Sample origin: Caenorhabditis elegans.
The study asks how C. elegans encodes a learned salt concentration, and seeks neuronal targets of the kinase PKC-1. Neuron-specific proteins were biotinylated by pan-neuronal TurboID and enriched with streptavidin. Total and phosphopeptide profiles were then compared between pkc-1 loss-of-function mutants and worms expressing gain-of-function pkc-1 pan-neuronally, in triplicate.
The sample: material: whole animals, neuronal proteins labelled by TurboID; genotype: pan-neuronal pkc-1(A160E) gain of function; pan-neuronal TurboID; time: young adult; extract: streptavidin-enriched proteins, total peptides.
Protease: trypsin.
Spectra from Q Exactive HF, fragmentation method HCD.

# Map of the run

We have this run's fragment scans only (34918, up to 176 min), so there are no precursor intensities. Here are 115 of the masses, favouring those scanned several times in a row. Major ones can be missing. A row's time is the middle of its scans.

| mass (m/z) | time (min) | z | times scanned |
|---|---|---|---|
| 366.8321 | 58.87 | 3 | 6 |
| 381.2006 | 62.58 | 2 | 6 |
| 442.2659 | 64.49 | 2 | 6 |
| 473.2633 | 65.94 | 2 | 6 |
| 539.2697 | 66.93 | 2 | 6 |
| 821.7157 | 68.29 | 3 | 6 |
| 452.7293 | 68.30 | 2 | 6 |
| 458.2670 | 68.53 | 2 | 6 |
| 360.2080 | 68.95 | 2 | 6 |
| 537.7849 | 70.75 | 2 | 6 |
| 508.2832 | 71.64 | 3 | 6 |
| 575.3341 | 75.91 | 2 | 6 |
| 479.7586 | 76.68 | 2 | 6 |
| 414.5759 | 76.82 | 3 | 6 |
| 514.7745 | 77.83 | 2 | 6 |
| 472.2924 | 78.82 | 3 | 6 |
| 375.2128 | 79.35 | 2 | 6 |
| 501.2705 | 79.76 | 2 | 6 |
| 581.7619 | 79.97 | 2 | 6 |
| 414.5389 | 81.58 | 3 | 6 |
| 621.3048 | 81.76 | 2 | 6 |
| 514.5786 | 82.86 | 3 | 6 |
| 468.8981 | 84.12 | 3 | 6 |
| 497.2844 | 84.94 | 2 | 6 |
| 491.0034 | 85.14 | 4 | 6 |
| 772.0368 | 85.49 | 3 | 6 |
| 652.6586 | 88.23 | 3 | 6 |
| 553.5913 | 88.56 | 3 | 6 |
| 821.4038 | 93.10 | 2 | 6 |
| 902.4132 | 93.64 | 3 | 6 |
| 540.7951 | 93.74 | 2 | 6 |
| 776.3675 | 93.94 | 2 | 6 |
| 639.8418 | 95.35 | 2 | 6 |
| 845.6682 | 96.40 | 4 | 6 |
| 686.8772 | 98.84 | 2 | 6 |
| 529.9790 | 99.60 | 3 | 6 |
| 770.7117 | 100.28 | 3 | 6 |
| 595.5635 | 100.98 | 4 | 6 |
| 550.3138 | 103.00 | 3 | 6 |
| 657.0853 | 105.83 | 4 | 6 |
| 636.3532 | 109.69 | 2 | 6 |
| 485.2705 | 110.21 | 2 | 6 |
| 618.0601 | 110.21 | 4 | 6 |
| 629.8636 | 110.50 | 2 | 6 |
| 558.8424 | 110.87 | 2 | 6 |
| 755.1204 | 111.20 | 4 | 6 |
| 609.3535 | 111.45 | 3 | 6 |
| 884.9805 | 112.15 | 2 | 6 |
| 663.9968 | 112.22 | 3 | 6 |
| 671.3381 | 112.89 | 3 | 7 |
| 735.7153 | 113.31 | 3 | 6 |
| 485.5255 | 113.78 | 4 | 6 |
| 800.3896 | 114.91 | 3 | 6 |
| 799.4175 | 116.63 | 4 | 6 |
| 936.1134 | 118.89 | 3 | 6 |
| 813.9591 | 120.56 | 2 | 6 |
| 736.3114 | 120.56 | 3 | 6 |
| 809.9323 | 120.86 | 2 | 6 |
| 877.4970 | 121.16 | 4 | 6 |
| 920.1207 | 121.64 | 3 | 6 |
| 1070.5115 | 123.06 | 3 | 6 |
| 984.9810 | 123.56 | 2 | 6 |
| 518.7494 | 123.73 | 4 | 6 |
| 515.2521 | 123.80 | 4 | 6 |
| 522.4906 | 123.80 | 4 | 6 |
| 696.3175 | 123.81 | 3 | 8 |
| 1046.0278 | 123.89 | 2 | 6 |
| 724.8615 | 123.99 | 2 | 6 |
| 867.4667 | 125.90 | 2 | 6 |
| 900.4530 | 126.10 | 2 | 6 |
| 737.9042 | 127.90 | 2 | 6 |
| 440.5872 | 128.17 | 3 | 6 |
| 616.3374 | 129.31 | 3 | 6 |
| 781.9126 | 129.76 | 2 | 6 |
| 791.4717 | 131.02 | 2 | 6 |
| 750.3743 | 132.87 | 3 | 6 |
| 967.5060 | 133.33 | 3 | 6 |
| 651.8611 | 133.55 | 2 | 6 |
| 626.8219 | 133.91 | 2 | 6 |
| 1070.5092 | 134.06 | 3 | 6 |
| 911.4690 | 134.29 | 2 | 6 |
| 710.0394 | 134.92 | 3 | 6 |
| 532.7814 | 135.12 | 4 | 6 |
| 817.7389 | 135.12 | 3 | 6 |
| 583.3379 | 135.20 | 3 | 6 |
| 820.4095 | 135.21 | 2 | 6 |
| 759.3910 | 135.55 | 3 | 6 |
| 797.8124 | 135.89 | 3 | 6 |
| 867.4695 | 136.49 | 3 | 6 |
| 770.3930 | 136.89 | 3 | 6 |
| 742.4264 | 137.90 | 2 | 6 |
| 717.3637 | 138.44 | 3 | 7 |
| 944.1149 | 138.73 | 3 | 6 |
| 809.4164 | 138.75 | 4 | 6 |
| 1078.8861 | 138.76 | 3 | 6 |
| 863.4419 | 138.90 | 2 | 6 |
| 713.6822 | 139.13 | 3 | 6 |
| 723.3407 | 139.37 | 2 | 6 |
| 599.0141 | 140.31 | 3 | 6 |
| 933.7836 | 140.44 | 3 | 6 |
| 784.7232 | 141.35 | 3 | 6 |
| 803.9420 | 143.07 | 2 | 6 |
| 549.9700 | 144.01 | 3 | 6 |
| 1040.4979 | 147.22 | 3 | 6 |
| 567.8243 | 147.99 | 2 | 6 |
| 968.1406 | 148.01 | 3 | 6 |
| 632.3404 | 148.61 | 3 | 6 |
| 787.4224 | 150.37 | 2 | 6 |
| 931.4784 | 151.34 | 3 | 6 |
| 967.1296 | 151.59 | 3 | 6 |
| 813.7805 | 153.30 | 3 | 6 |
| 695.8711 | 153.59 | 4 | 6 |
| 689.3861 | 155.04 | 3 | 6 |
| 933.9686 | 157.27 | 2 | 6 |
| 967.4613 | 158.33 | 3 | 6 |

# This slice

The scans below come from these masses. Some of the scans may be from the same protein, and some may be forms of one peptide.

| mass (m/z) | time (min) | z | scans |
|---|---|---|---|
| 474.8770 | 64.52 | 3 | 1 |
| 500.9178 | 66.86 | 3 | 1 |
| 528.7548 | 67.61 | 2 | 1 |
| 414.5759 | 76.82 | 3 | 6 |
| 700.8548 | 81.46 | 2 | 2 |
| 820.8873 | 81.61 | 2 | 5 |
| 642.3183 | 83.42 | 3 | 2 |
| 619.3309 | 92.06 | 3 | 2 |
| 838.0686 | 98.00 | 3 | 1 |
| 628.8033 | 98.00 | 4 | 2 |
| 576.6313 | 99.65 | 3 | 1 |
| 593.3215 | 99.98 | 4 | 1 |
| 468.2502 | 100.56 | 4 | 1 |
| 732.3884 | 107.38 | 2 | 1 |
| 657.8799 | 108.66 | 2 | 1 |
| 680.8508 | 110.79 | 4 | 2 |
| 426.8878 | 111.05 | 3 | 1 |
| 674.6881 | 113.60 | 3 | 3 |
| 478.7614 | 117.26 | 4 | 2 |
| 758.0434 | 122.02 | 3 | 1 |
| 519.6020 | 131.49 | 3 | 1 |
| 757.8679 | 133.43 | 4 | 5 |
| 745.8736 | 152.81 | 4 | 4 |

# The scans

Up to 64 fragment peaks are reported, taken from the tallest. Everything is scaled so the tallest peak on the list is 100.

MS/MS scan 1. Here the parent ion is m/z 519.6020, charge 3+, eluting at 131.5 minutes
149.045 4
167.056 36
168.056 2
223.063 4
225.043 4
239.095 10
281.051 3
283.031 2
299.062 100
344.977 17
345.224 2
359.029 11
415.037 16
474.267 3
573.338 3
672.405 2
Matched peaks: 345.224 [y3 +GLR], 474.267 [y4 +E], 573.338 [y5 +V], 672.405 [y6 +V]
Proposed sequence: NAQEELAEVVEGLR
Estimated probability: 0.90
Protein: Myosin-4 (unc-54, P02566)

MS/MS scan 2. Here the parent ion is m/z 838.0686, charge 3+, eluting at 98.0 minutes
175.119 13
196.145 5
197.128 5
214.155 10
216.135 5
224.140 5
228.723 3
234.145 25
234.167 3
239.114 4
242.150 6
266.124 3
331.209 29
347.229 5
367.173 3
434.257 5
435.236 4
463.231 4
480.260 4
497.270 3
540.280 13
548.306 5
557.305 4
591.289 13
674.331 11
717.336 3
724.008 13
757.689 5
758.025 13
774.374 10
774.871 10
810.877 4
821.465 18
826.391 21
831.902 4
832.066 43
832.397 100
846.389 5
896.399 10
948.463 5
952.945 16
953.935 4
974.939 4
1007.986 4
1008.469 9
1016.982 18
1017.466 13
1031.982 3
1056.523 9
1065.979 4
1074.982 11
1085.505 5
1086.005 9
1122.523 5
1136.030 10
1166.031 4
Matched peaks: 234.145 [y2 +SK], 347.229 [y3 +L], 434.257 [y4 +S], 548.306 [y5 +N], 674.331 [y12^2], 774.374 [y14^2 +AE], 896.399 [y16^2 +ED], 952.945 [y17^2 +L], 1016.982 [y18^2 +Q], 1085.505 [y19^2 +H], 724.008 [y19^3], 1136.030 [y20^2 +T], 757.689 [y20^3], 242.150 [b2 +QL], 480.260 [b4 +TH], 216.135 [y2-H2O], 1008.469 [y18-NH3^2], 224.140 [b2-H2O], 463.231 [b4-NH3], 591.289 [b5-NH3], 717.336 [b12-NH3^2], 1074.982 [b19-NH3^2], 214.155 [a2], 832.066 [parent-H2O^3], 832.397 [parent-NH3^3], 239.114 [int(TH)], 266.124 [int(HQ)], 367.173 [int(THQ)], 758.025 [y20^3 M+1], 774.871 [y14^2 M+1], 1086.005 [y19^2 M+1]
Proposed sequence: QLTHQLEDAEERADQAENSLSK
Estimated probability: 0.99
Protein: Myosin-4 (unc-54, P02566)

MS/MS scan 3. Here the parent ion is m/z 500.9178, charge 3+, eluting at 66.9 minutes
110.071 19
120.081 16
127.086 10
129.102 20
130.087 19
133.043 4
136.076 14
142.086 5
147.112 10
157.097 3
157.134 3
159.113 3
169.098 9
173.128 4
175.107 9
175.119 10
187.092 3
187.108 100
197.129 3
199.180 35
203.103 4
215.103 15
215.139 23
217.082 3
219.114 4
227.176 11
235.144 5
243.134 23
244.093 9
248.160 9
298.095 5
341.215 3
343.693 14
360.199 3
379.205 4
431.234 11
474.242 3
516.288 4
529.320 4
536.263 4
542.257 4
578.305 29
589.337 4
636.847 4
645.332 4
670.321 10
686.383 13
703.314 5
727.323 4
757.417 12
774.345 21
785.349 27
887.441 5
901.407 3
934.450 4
Matched peaks: 175.119 [y1 +R], 360.199 [y3 +QG], 431.234 [y4 +A], 578.305 [y5 +F], 934.450 [y8 +C[Carbamidomethyl]PV], 536.263 [y9^2 +H], 203.103 [b2 +TT], 727.323 [b6], 379.205 [y7-NH3^2], 175.107 [a2], 110.071 [imm. H], 120.081 [imm. F], 133.043 [imm. C(cam)]
Proposed sequence: TTVQHC[Carbamidomethyl]PVFAQGR
Estimated probability: 0.99
Protein: NADAR domain-containing protein (CELE_F40F8.11, Q0G828)

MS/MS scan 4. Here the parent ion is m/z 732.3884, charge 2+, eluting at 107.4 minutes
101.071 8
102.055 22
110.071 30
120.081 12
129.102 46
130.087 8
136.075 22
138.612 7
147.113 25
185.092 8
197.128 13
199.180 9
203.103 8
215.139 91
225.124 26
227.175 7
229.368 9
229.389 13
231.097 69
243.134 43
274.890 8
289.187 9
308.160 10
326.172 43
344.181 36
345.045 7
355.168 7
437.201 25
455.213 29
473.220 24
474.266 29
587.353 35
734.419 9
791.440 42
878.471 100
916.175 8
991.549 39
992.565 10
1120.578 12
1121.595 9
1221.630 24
Matched peaks: 147.113 [y1 +K], 289.187 [y3 +AA], 474.266 [y5 +GQ], 587.353 [y6 +I], 734.419 [y7 +F], 791.440 [y8 +G], 878.471 [y9 +S], 991.549 [y10 +I], 243.134 [b2 +EI], 344.181 [b3 +T], 473.220 [b4 +E], 129.102 [y1-H2O], 130.087 [y1-NH3], 225.124 [b2-H2O], 326.172 [b3-H2O], 455.213 [b4-H2O], 102.055 [a1], 215.139 [a2], 203.103 [int(TE-CO)], 231.097 [int(TE)], 101.071 [imm. Q], 120.081 [imm. F]
Proposed sequence: EITEISGFIGQAAK
Estimated probability: 0.99
Protein: Putative phospholipase B-like 2 (F09B12.3, O62146)

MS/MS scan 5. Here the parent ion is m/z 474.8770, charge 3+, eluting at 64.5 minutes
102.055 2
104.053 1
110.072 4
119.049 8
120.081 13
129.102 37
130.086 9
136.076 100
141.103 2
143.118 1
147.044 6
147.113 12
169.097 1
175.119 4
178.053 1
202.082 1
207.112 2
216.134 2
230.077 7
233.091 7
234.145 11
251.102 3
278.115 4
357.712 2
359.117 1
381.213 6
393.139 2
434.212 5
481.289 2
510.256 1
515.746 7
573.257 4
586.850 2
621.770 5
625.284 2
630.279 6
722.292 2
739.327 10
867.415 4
Matched peaks: 147.113 [y1 +K], 234.145 [y2 +S], 381.213 [y3 +F], 510.256 [y4 +E], 625.284 [y5 +D], 739.327 [y6 +N], 867.415 [y7 +K], 434.212 [y7^2], 515.746 [y8^2 +Y], 573.257 [y9^2 +D], 630.279 [y10^2 +N], 278.115 [b2 +YN], 393.139 [b3 +D], 129.102 [y1-H2O], 130.086 [y1-NH3], 216.134 [y2-H2O], 722.292 [y6-NH3], 621.770 [y10-NH3^2], 202.082 [int(ND-CO)], 230.077 [int(ND)], 359.117 [int(NDE)], 102.055 [imm. E], 120.081 [imm. F], 136.076 [imm. Y]
Proposed sequence: YNDYKNDEFSK
Estimated probability: 0.99
Protein: Putative phospholipase B-like 2 (F09B12.3, O62146)

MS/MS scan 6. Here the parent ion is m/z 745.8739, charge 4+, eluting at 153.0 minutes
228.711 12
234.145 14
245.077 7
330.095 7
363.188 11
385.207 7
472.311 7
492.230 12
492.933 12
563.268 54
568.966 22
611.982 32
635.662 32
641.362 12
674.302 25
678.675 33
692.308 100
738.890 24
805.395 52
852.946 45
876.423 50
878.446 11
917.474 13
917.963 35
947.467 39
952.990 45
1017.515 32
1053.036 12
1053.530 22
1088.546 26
Matched peaks: 234.145 [y2 +SK], 363.188 [y3 +E], 492.230 [y4 +E], 563.268 [y5 +A], 692.308 [y6 +E], 805.395 [y7 +L], 876.423 [y8 +A], 947.467 [y9 +A], 641.362 [b5], 738.890 [b12^2], 492.933 [b12^3], 852.946 [b14^2 +LD], 568.966 [b14^3], 917.474 [b15^2 +E], 611.982 [b15^3], 952.990 [b16^2 +A], 635.662 [b16^3], 1017.515 [b17^2 +E], 678.675 [b17^3], 1053.036 [b18^2 +A], 1088.546 [b19^2 +A], 674.302 [y6-H2O], 245.077 [int(DE)], 385.207 [int(EAAL)], 1053.530 [b18^2 M+1]
Proposed sequence: RLEIEKEELQHALDEAEAALEAEESK
Estimated probability: 0.99
Protein: Myosin-4 (unc-54, P02566)

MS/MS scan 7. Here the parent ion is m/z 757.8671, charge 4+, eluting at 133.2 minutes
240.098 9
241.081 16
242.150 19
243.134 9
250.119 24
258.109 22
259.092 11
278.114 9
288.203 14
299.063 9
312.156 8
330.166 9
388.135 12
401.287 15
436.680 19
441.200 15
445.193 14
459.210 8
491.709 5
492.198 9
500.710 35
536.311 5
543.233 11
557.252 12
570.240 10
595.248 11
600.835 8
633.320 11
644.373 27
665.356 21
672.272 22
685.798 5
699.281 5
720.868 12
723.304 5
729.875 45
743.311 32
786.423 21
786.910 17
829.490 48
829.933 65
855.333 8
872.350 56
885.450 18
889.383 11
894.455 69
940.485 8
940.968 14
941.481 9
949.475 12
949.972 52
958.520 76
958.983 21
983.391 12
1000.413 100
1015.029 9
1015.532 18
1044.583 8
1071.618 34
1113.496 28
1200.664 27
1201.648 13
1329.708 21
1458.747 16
Matched peaks: 288.203 [y2 +LR], 401.287 [y3 +I], 644.373 [y5 +NE], 829.490 [y7 +GK], 1071.618 [y9 +IE], 536.311 [y9^2], 1200.664 [y10 +E], 600.835 [y10^2], 1329.708 [y11 +E], 665.356 [y11^2], 1458.747 [y12 +E], 729.875 [y12^2], 786.423 [y13^2 +L], 829.933 [y14^2 +S], 894.455 [y15^2 +E], 1015.029 [y17^2 +LQ], 278.114 [b2 +NY], 543.233 [b4 +QH], 672.272 [b5 +E], 743.311 [b6 +A], 872.350 [b7 +E], 436.680 [b7^2], 1000.413 [b8 +Q], 500.710 [b8^2], 1113.496 [b9 +L], 557.252 [b9^2], 685.798 [b11^2 +QE], 720.868 [y12-H2O^2], 885.450 [y15-H2O^2], 949.475 [y16-H2O^2], 949.972 [y16-NH3^2], 855.333 [b7-NH3], 983.391 [b8-NH3], 491.709 [b8-H2O^2], 492.198 [b8-NH3^2], 250.119 [a2], 240.098 [int(EQ-H2O)], 241.081 [int(EE-H2O)], 242.150 [int(QL)], 243.134 [int(LE)], 258.109 [int(EQ)], 259.092 [int(EE)], 312.156 [int(ESL-H2O)], 330.166 [int(ESL)], 388.135 [int(EEE)], 459.210 [int(ESLE)], 1015.532 [y17^2 M+1]
Proposed sequence: NYQHEAEQLQESLEEEIEGKNEILR
Estimated probability: 0.99
Protein: Myosin-4 (unc-54, P02566)

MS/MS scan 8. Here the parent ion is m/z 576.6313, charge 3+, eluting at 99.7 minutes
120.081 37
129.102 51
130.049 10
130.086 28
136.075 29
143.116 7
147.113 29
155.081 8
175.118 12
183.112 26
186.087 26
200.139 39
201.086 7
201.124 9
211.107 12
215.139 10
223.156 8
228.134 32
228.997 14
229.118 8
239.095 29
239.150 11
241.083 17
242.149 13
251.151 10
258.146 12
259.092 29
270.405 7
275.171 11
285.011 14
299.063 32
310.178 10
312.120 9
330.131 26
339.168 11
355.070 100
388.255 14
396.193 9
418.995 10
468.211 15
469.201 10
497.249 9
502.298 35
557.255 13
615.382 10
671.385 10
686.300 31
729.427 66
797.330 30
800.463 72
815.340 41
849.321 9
Matched peaks: 147.113 [y1 +K], 275.171 [y2 +Q], 388.255 [y3 +L], 502.298 [y4 +N], 615.382 [y5 +L], 729.427 [y6 +N], 800.463 [y7 +A], 228.134 [b2 +QV], 557.255 [b5 +EEA], 686.300 [b6 +E], 815.340 [b7 +E], 129.102 [y1-H2O], 130.086 [y1-NH3], 258.146 [y2-NH3], 211.107 [b2-NH3], 339.168 [b3-H2O], 468.211 [b4-H2O], 797.330 [b7-H2O], 200.139 [a2], 186.087 [int(AN)], 201.086 [int(EA)], 201.124 [int(VE-CO)], 229.118 [int(VE)], 241.083 [int(EE-H2O)], 242.149 [int(LQ)], 259.092 [int(EE)], 312.120 [int(EEA-H2O)], 330.131 [int(EEA)]
Proposed sequence: QVEEAEELANLNLQK
Estimated probability: 0.99
Protein: Myosin-4 (unc-54, P02566)

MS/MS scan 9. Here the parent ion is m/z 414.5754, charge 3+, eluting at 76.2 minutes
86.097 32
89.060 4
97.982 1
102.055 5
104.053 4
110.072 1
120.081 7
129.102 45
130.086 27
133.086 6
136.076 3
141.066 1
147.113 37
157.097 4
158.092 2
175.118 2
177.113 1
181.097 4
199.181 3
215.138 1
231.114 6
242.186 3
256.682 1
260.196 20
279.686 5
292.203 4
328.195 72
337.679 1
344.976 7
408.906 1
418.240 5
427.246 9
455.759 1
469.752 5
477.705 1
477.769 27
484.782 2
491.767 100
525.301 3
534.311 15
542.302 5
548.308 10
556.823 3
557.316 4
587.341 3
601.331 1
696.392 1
Matched peaks: nothing assigned
Proposed sequence: no reliable match

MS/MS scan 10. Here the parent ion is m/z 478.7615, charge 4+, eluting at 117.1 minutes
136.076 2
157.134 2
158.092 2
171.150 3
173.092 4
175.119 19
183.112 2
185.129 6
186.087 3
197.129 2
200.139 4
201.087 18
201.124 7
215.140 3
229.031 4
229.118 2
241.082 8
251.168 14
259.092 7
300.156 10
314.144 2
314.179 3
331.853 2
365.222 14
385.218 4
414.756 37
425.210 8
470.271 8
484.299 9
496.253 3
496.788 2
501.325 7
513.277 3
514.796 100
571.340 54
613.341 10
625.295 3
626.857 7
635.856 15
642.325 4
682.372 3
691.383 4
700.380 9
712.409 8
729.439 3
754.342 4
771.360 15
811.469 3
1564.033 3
Matched peaks: 175.119 [y1 +R], 501.325 [y4 +GLR], 251.168 [y4^2], 729.439 [y6 +VE], 365.222 [y6^2], 414.756 [y7^2 +V], 514.796 [y9^2 +AE], 571.340 [y10^2 +L], 635.856 [y11^2 +E], 700.380 [y12^2 +E], 200.139 [b2 +AK], 314.179 [b3 +N], 385.218 [b4 +A], 513.277 [b5 +Q], 642.325 [b6 +E], 771.360 [b7 +E], 158.092 [y1-NH3], 484.299 [y4-NH3], 613.341 [y5-NH3], 712.409 [y6-NH3], 811.469 [y7-NH3], 470.271 [y8-H2O^2], 626.857 [y11-H2O^2], 691.383 [y12-H2O^2], 183.112 [b2-NH3], 496.253 [b5-NH3], 625.295 [b6-NH3], 754.342 [b7-NH3], 157.134 [int(LA-CO)], 173.092 [int(AE-CO)], 185.129 [int(LA)], 186.087 [int(NA)], 201.087 [int(AE)], 201.124 [int(EV-CO)], 229.118 [int(EV)], 241.082 [int(EE-H2O)], 259.092 [int(EE)], 300.156 [int(AEV)], 314.144 [int(NAQ)]
Proposed sequence: AKNAQEELAEVVEGLRR
Estimated probability: 0.99
Protein: Myosin-4 (unc-54, P02566)

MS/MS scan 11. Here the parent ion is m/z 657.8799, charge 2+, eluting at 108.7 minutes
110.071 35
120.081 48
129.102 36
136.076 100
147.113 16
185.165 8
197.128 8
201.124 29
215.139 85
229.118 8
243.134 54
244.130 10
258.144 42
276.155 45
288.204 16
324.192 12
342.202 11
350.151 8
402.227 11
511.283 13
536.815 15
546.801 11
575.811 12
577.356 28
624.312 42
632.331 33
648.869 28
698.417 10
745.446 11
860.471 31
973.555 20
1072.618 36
Matched peaks: 147.113 [y1 +K], 276.155 [y2 +E], 745.446 [y6], 860.471 [y7 +D], 973.555 [y8 +L], 1072.618 [y9 +V], 536.815 [y9^2], 243.134 [b2 +EI], 342.202 [b3 +V], 129.102 [y1-H2O], 258.144 [y2-H2O], 324.192 [b3-H2O], 215.139 [a2], 648.869 [parent-H2O^2], 201.124 [int(LD-CO)], 229.118 [int(LD)], 244.130 [int(DK)]
Proposed sequence: EIVLDKLLDEK
Estimated probability: 0.99
Protein: Transthyretin-like family protein (ttr-18, Q17473)

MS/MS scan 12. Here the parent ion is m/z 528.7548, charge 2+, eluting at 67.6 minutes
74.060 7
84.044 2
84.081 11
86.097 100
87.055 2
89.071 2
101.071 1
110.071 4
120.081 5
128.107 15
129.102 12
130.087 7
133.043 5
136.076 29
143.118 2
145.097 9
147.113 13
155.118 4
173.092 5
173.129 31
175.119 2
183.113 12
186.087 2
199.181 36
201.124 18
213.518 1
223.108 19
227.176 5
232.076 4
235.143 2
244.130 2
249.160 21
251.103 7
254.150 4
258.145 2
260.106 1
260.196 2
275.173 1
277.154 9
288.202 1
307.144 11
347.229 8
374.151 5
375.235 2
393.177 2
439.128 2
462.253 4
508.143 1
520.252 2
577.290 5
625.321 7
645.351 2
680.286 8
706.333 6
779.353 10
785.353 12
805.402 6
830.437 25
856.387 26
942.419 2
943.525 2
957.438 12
Matched peaks: 147.113 [y1 +K], 260.196 [y2 +I], 347.229 [y3 +S], 462.253 [y4 +D], 625.321 [y5 +Y], 785.353 [y6 +C[Carbamidomethyl]], 393.177 [y6^2], 856.387 [y7 +A], 957.438 [y8 +T], 201.124 [b2 +VT], 129.102 [y1-H2O], 130.087 [y1-NH3], 183.113 [b2-H2O], 254.150 [b3-H2O], 173.129 [a2], 145.097 [int(TA-CO)], 173.092 [int(TA)], 232.076 [int(AC[Carbamidomethyl])], 439.128 [int(C[Carbamidomethyl]YD)], 74.060 [imm. T], 84.081 [imm. K-NH3], 86.097 [imm. L/I], 133.043 [imm. C(cam)], 136.076 [imm. Y]
Proposed sequence: VTAC[Carbamidomethyl]YDSIK
Estimated probability: 0.99
Protein: Muscleblind-like protein (mbl-1, Q94250)

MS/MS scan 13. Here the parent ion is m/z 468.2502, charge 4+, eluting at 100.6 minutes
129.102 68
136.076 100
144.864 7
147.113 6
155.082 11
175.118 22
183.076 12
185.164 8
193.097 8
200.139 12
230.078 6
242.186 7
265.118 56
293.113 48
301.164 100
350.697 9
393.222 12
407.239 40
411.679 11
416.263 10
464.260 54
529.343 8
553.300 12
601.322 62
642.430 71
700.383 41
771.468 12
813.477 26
Matched peaks: 175.118 [y1 +R], 393.222 [y3 +FA], 464.260 [y4 +A], 601.322 [y5 +H], 301.164 [y5^2], 700.383 [y6 +V], 350.697 [y6^2], 813.477 [y7 +L], 407.239 [y7^2], 183.076 [b2-H2O], 553.300 [b5-H2O], 230.078 [int(DN)], 242.186 [int(LK)]
Proposed sequence: EALKESGDNILVHAFAR
Estimated probability: 0.90
Protein: NADAR domain-containing protein (CELE_F40F8.11, Q0G828)
Further peaks fit a co-eluting peptide: YELLQLR/2 at m/z 467.77, with 293.113 [b2], 416.263 [y3], 529.343 [y4], 642.430 [y5], 771.468 [y6]

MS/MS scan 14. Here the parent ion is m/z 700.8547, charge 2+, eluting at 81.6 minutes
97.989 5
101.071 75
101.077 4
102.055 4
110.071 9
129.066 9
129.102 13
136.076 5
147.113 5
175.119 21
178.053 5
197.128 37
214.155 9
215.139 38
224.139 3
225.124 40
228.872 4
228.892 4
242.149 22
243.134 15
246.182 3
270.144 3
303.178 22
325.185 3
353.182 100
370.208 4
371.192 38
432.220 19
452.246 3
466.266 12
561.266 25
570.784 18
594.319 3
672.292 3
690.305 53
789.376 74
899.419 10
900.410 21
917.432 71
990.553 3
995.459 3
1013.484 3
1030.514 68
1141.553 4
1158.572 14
Matched peaks: 175.119 [y1 +R], 303.178 [y2 +Q], 432.220 [y3 +E], 561.266 [y4 +E], 690.305 [y5 +E], 789.376 [y6 +V], 917.432 [y7 +Q], 1030.514 [y8 +L], 1158.572 [y9 +Q], 243.134 [b2 +EL], 371.192 [b3 +Q], 672.292 [y5-H2O], 899.419 [y7-H2O], 900.410 [y7-NH3], 1013.484 [y8-NH3], 1141.553 [y9-NH3], 570.784 [y9-H2O^2], 225.124 [b2-H2O], 353.182 [b3-H2O], 466.266 [b4-H2O], 594.319 [b5-H2O], 102.055 [a1], 215.139 [a2], 214.155 [int(LQ-CO)], 242.149 [int(LQ)], 370.208 [int(QLQ)], 101.071 [imm. Q]
Proposed sequence: ELQLQVEEEQR
Estimated probability: 0.99
Protein: Myosin-4 (unc-54, P02566)

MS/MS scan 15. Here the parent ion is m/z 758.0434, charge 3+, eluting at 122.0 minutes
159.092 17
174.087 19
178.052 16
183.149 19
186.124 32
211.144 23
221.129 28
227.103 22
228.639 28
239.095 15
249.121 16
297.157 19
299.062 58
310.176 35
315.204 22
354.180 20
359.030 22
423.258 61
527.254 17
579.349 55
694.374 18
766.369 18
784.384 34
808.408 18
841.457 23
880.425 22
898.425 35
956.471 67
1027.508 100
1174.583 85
Matched peaks: 310.176 [y2 +YK], 423.258 [y3 +L], 579.349 [y5 +GV], 694.374 [y6 +D], 956.471 [y8 +DF], 1027.508 [y9 +A], 1174.583 [y10 +F], 784.384 [b8], 898.425 [b9 +N], 354.180 [b4-H2O], 766.369 [b8-H2O], 880.425 [b9-H2O], 186.124 [int(GK)], 221.129 [int(TF-CO)], 227.103 [int(PE)], 249.121 [int(TF)]
Proposed sequence: EGGKPESVNVTFADFDGVLYK
Estimated probability: 0.99
Protein: Probable actin-related protein 2/3 complex subunit 2 (arx-4, Q8WTM6)

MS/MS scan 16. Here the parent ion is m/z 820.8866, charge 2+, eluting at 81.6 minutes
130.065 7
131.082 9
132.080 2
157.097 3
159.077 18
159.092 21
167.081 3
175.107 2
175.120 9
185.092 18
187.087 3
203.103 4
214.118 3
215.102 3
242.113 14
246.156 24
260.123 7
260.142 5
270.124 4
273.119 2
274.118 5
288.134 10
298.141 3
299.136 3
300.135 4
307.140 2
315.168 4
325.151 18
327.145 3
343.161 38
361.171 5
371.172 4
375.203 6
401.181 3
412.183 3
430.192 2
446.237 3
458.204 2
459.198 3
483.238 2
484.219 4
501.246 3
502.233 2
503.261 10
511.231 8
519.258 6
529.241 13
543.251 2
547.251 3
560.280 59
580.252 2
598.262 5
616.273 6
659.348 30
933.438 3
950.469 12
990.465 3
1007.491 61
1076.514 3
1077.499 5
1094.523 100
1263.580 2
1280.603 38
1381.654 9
Matched peaks: nothing assigned
Proposed sequence: unknown

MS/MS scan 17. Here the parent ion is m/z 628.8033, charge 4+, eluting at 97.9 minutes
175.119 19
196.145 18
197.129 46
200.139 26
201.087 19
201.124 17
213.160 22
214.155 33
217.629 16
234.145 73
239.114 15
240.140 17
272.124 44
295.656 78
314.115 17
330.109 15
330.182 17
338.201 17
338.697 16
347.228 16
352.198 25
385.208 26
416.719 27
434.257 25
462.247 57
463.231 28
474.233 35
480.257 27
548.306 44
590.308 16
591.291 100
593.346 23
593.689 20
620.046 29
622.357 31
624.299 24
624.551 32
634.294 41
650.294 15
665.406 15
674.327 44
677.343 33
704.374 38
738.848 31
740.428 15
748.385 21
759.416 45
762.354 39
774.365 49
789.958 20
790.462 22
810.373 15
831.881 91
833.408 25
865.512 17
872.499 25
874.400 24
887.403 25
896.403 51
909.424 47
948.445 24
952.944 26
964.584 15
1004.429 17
Same neutral mass as scan 2, at another charge and at about the same time. Shared peaks include scan 2's y2, y3, y4, y5, y12^2, y14^2, y16^2 and y17^2.
Matched peaks: 234.145 [y2 +SK], 347.228 [y3 +L], 434.257 [y4 +S], 548.306 [y5 +N], 677.343 [y6 +E], 748.385 [y7 +A], 674.327 [y12^2], 738.848 [y13^2 +E], 774.365 [y14^2 +A], 831.881 [y15^2 +D], 896.403 [y16^2 +E], 952.944 [y17^2 +L], 480.257 [b4], 887.403 [y16-H2O^2], 462.247 [b4-H2O], 463.231 [b4-NH3], 590.308 [b5-H2O], 591.291 [b5-NH3], 295.656 [b5-H2O^2], 704.374 [b6-NH3], 352.198 [b6-H2O^2], 833.408 [b7-NH3], 416.719 [b7-H2O^2], 948.445 [b8-NH3], 474.233 [b8-H2O^2], 810.373 [b14-NH3^2], 874.400 [b15-NH3^2], 909.424 [b16-H2O^2], 214.155 [a2], 624.299 [parent-H2O^4], 624.551 [parent-NH3^4], 201.087 [int(AE)], 201.124 [int(SL)], 239.114 [int(TH)]
Proposed sequence: QLTHQLEDAEERADQAENSLSK
Estimated probability: 0.99
Protein: Myosin-4 (unc-54, P02566)

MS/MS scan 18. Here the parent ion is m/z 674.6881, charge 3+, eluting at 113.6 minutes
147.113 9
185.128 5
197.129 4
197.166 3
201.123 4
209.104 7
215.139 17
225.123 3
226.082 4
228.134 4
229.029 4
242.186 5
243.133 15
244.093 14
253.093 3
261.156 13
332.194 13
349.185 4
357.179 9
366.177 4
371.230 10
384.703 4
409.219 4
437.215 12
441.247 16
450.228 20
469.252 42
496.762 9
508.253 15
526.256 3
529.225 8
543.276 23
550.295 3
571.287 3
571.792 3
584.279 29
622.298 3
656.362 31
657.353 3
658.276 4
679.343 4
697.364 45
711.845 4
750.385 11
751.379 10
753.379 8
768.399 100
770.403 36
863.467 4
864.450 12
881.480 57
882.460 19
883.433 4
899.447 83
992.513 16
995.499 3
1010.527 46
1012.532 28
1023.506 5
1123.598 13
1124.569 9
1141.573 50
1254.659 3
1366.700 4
Matched peaks: 147.113 [y1 +K], 261.156 [y2 +N], 332.194 [y3 +A], 469.252 [y4 +H], 584.279 [y5 +D], 697.364 [y6 +L], 349.185 [y6^2], 768.399 [y7 +A], 384.703 [y7^2], 881.480 [y8 +I], 441.247 [y8^2], 1010.527 [y9 +E], 1366.700 [y12 +NEL], 242.186 [b2 +KL], 371.230 [b3 +E], 543.276 [b5 +GD], 656.362 [b6 +I], 770.403 [b7 +N], 899.447 [b8 +E], 450.228 [b8^2], 1012.532 [b9 +L], 1141.573 [b10 +E], 571.287 [b10^2], 1254.659 [b11 +I], 750.385 [y7-H2O], 751.379 [y7-NH3], 863.467 [y8-H2O], 864.450 [y8-NH3], 992.513 [y9-H2O], 496.762 [y9-H2O^2], 526.256 [b5-NH3], 753.379 [b7-NH3], 995.499 [b9-NH3], 185.128 [int(IA)], 209.104 [int(HA)], 215.139 [int(LE-CO)], 225.123 [int(LE-H2O)], 226.082 [int(NE-H2O)], 228.134 [int(IN)], 243.133 [int(LE)], 244.093 [int(NE)], 253.093 [int(DH)], 357.179 [int(INE)], 366.177 [int(LDH)], 437.215 [int(ALDH)], 571.792 [b10^2 M+1]
Proposed sequence: KLEGDINELEIALDHANK
Estimated probability: 0.99
Protein: Myosin-4 (unc-54, P02566)

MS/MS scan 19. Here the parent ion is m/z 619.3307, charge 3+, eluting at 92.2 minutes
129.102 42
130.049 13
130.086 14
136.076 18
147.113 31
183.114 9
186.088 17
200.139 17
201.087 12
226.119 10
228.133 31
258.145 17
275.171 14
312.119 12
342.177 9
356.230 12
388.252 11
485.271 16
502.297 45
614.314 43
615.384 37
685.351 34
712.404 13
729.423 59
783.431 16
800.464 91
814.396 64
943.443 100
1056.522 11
Compared with scan 8, this peptide measures about 128.10 Da heavier. Recurring here: scan 8's y1, y2, y3, y4, y5, y6 and y7. Shifted by that mass: that scan's b2 to 356.230 (b3 here), b5 to 685.351 (b6 here), b6 to 814.396 (b7 here), b7 to 943.443 (b8 here).
Matched peaks: 147.113 [y1 +K], 275.171 [y2 +Q], 388.252 [y3 +L], 502.297 [y4 +N], 615.384 [y5 +L], 729.423 [y6 +N], 800.464 [y7 +A], 356.230 [b3 +KQV], 485.271 [b4 +E], 614.314 [b5 +E], 685.351 [b6 +A], 814.396 [b7 +E], 943.443 [b8 +E], 1056.522 [b9 +L], 129.102 [y1-H2O], 130.086 [y1-NH3], 258.145 [y2-NH3], 712.404 [y6-NH3], 783.431 [y7-NH3], 186.088 [int(AN)], 200.139 [int(QV-CO)], 201.087 [int(EA)], 228.133 [int(QV)], 342.177 [int(NLN)]
Proposed sequence: KQVEEAEELANLNLQK
Estimated probability: 0.99
Protein: Myosin-4 (unc-54, P02566)

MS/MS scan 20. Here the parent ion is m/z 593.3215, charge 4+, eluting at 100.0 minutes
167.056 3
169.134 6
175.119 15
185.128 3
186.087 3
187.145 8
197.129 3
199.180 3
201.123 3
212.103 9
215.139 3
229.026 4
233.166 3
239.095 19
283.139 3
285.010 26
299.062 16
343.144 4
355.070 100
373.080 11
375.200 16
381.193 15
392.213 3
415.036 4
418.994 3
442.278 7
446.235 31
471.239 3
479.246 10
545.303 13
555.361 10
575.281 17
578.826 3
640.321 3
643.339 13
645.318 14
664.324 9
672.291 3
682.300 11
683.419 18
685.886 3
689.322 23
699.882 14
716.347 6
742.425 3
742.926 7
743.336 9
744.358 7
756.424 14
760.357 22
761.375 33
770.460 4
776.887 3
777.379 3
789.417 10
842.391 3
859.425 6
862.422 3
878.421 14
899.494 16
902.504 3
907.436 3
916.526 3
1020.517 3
Matched peaks: 175.119 [y1 +R], 375.200 [y3 +AE], 446.235 [y4 +A], 575.281 [y5 +E], 689.322 [y6 +N], 760.357 [y7 +A], 859.425 [y8 +V], 442.278 [b4], 555.361 [b5 +L], 683.419 [b6 +Q], 770.460 [b7 +S], 899.494 [b8 +E], 578.826 [b10^2 +KE], 643.339 [b11^2 +E], 699.882 [b12^2 +L], 756.424 [b13^2 +L], 672.291 [y6-NH3], 743.336 [y7-NH3], 842.391 [y8-NH3]
Proposed sequence: RATLLQSEKEELLVANEAAER
Estimated probability: 0.99
Protein: Myosin-4 (unc-54, P02566)

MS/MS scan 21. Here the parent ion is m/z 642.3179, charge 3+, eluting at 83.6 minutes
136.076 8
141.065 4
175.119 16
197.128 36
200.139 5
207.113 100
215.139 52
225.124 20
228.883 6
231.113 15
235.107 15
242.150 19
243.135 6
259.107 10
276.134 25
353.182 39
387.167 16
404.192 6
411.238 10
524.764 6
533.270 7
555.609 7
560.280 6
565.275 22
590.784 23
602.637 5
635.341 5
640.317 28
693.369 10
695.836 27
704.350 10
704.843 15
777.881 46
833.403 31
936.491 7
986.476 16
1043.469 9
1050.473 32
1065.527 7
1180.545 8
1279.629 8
Matched peaks: 175.119 [y1 +R], 565.275 [y4 +NFE], 693.369 [y5 +K], 411.238 [y6^2 +K], 936.491 [y7 +D], 1065.527 [y8 +E], 533.270 [y8^2], 590.784 [y9^2 +D], 1279.629 [y10 +V], 640.317 [y10^2], 704.350 [y11^2 +Q], 777.881 [y12^2 +F], 243.135 [b2 +EL], 695.836 [y11-NH3^2], 833.403 [y13-NH3^2], 225.124 [b2-H2O], 353.182 [b3-H2O], 215.139 [a2], 242.150 [int(LQ)], 276.134 [int(QF)], 404.192 [int(QFQ)]
Proposed sequence: ELQFQVDEDKKNFER
Estimated probability: 0.99
Protein: Myosin-4 (unc-54, P02566)

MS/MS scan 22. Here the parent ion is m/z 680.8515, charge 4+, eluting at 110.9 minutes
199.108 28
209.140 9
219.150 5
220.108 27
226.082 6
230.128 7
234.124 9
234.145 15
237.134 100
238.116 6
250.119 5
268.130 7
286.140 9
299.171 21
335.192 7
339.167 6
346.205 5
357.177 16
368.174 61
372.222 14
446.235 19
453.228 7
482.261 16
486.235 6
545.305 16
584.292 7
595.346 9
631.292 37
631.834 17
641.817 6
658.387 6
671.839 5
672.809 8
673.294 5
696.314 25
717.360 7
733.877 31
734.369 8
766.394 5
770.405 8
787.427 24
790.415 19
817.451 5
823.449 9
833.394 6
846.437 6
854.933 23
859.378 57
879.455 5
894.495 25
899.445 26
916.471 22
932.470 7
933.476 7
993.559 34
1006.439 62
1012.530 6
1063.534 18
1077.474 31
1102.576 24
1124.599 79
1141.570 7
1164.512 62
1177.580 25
Relative to scan 18, the neutral mass is about 698.33 Da heavier. The peaks in common include scan 18's b7, b8, b9 and b10. Moved by the same mass, divided by the ion's charge: that scan's y7^2 to 733.877 (y14^2 here), y8^2 to 790.415 (y15^2 here).
Matched peaks: 346.205 [y3 +AQK], 717.360 [y7], 584.292 [y11^2], 641.817 [y12^2 +D], 733.877 [y14^2 +AL], 790.415 [y15^2 +I], 854.933 [y16^2 +E], 770.405 [b7], 899.445 [b8 +E], 1012.530 [b9 +L], 1141.570 [b10 +E], 846.437 [y16-NH3^2]
Proposed sequence: KLEGDINELEIALDHANKANADAQK
Estimated probability: 0.90
Protein: Myosin-4 (unc-54, P02566)
Further peaks fit a co-eluting peptide: VHMVAIDIFTSK/2 at m/z 680.87, with 234.145 [y2], 237.134 [b2], 335.192 [y3], 368.174 [b3], 482.261 [y4], 595.346 [y5], 766.394 [b7], 823.449 [y7], 894.495 [y8], 993.559 [y9], 1124.599 [y10]

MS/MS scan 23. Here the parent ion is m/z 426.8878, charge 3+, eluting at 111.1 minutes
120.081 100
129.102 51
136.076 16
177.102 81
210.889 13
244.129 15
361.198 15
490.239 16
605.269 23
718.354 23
Matched peaks: 361.198 [y2 +WR], 490.239 [y3 +E], 605.269 [y4 +D], 718.354 [y5 +I], 177.102 [a2], 244.129 [int(DK)], 120.081 [imm. F]
Proposed sequence: GFDKIIDEWR
Estimated probability: 0.90
Protein: Myosin-4 (unc-54, P02566)

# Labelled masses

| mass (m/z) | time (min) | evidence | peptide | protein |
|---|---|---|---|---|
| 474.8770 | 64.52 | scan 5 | YNDYKNDEFSK | F09B12.3 |
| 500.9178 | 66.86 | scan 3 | TTVQHC[Carbamidomethyl]PVFAQGR | NADAR domain-containing protein (Q0G828) |
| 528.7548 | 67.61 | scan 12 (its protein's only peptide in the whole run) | VTAC[Carbamidomethyl]YDSIK | mbl-1 (rests on one peptide) |
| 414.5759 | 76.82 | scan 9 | unassigned | - |
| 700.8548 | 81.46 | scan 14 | ELQLQVEEEQR | unc-54 |
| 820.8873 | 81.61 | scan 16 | unassigned | - |
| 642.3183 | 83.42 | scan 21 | ELQFQVDEDKKNFER | unc-54 |
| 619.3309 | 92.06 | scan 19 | KQVEEAEELANLNLQK | unc-54 |
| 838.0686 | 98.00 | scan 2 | QLTHQLEDAEERADQAENSLSK | unc-54 |
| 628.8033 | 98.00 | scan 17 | QLTHQLEDAEERADQAENSLSK | unc-54 |
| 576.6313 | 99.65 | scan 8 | QVEEAEELANLNLQK | unc-54 |
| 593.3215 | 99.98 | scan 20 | RATLLQSEKEELLVANEAAER | unc-54 |
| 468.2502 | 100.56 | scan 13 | EALKESGDNILVHAFAR | NADAR domain-containing protein (Q0G828) |
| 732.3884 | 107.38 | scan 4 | EITEISGFIGQAAK | F09B12.3 |
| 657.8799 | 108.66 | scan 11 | EIVLDKLLDEK | ttr-18 |
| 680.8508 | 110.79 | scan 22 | KLEGDINELEIALDHANKANADAQK | unc-54 |
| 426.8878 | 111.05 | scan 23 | GFDKIIDEWR | unc-54 |
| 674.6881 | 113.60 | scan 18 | KLEGDINELEIALDHANK | unc-54 |
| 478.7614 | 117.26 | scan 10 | AKNAQEELAEVVEGLRR | unc-54 |
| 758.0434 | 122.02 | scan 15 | EGGKPESVNVTFADFDGVLYK | arx-4 |
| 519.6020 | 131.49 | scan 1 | NAQEELAEVVEGLR | unc-54 |
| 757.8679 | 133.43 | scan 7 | NYQHEAEQLQESLEEEIEGKNEILR | unc-54 |
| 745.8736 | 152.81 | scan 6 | RLEIEKEELQHALDEAEAALEAEESK | unc-54 |

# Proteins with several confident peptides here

- Scans 1, 2, 6, 7, 8, 10, 14, 17, 18, 19, 20, 21, 22 and 23: 13 peptides of Myosin-4 (unc-54, P02566). These scans cover residues 1344-1368, 1457-1466, 1493-1509, 1541-1566, 1626-1650, 1661-1671, 1686-1706, 1858-1872, 1889-1904 and 1907-1928 of its 1963 residues.
- Scans 3 and 13: 2 peptides of NADAR domain-containing protein (CELE_F40F8.11, Q0G828). These scans cover residues 346-362 and 401-413 of its 472 residues.
- Scans 4 and 5: 2 peptides of Putative phospholipase B-like 2 (F09B12.3, O62146). These scans cover residues 421-434 and 469-479 of its 582 residues.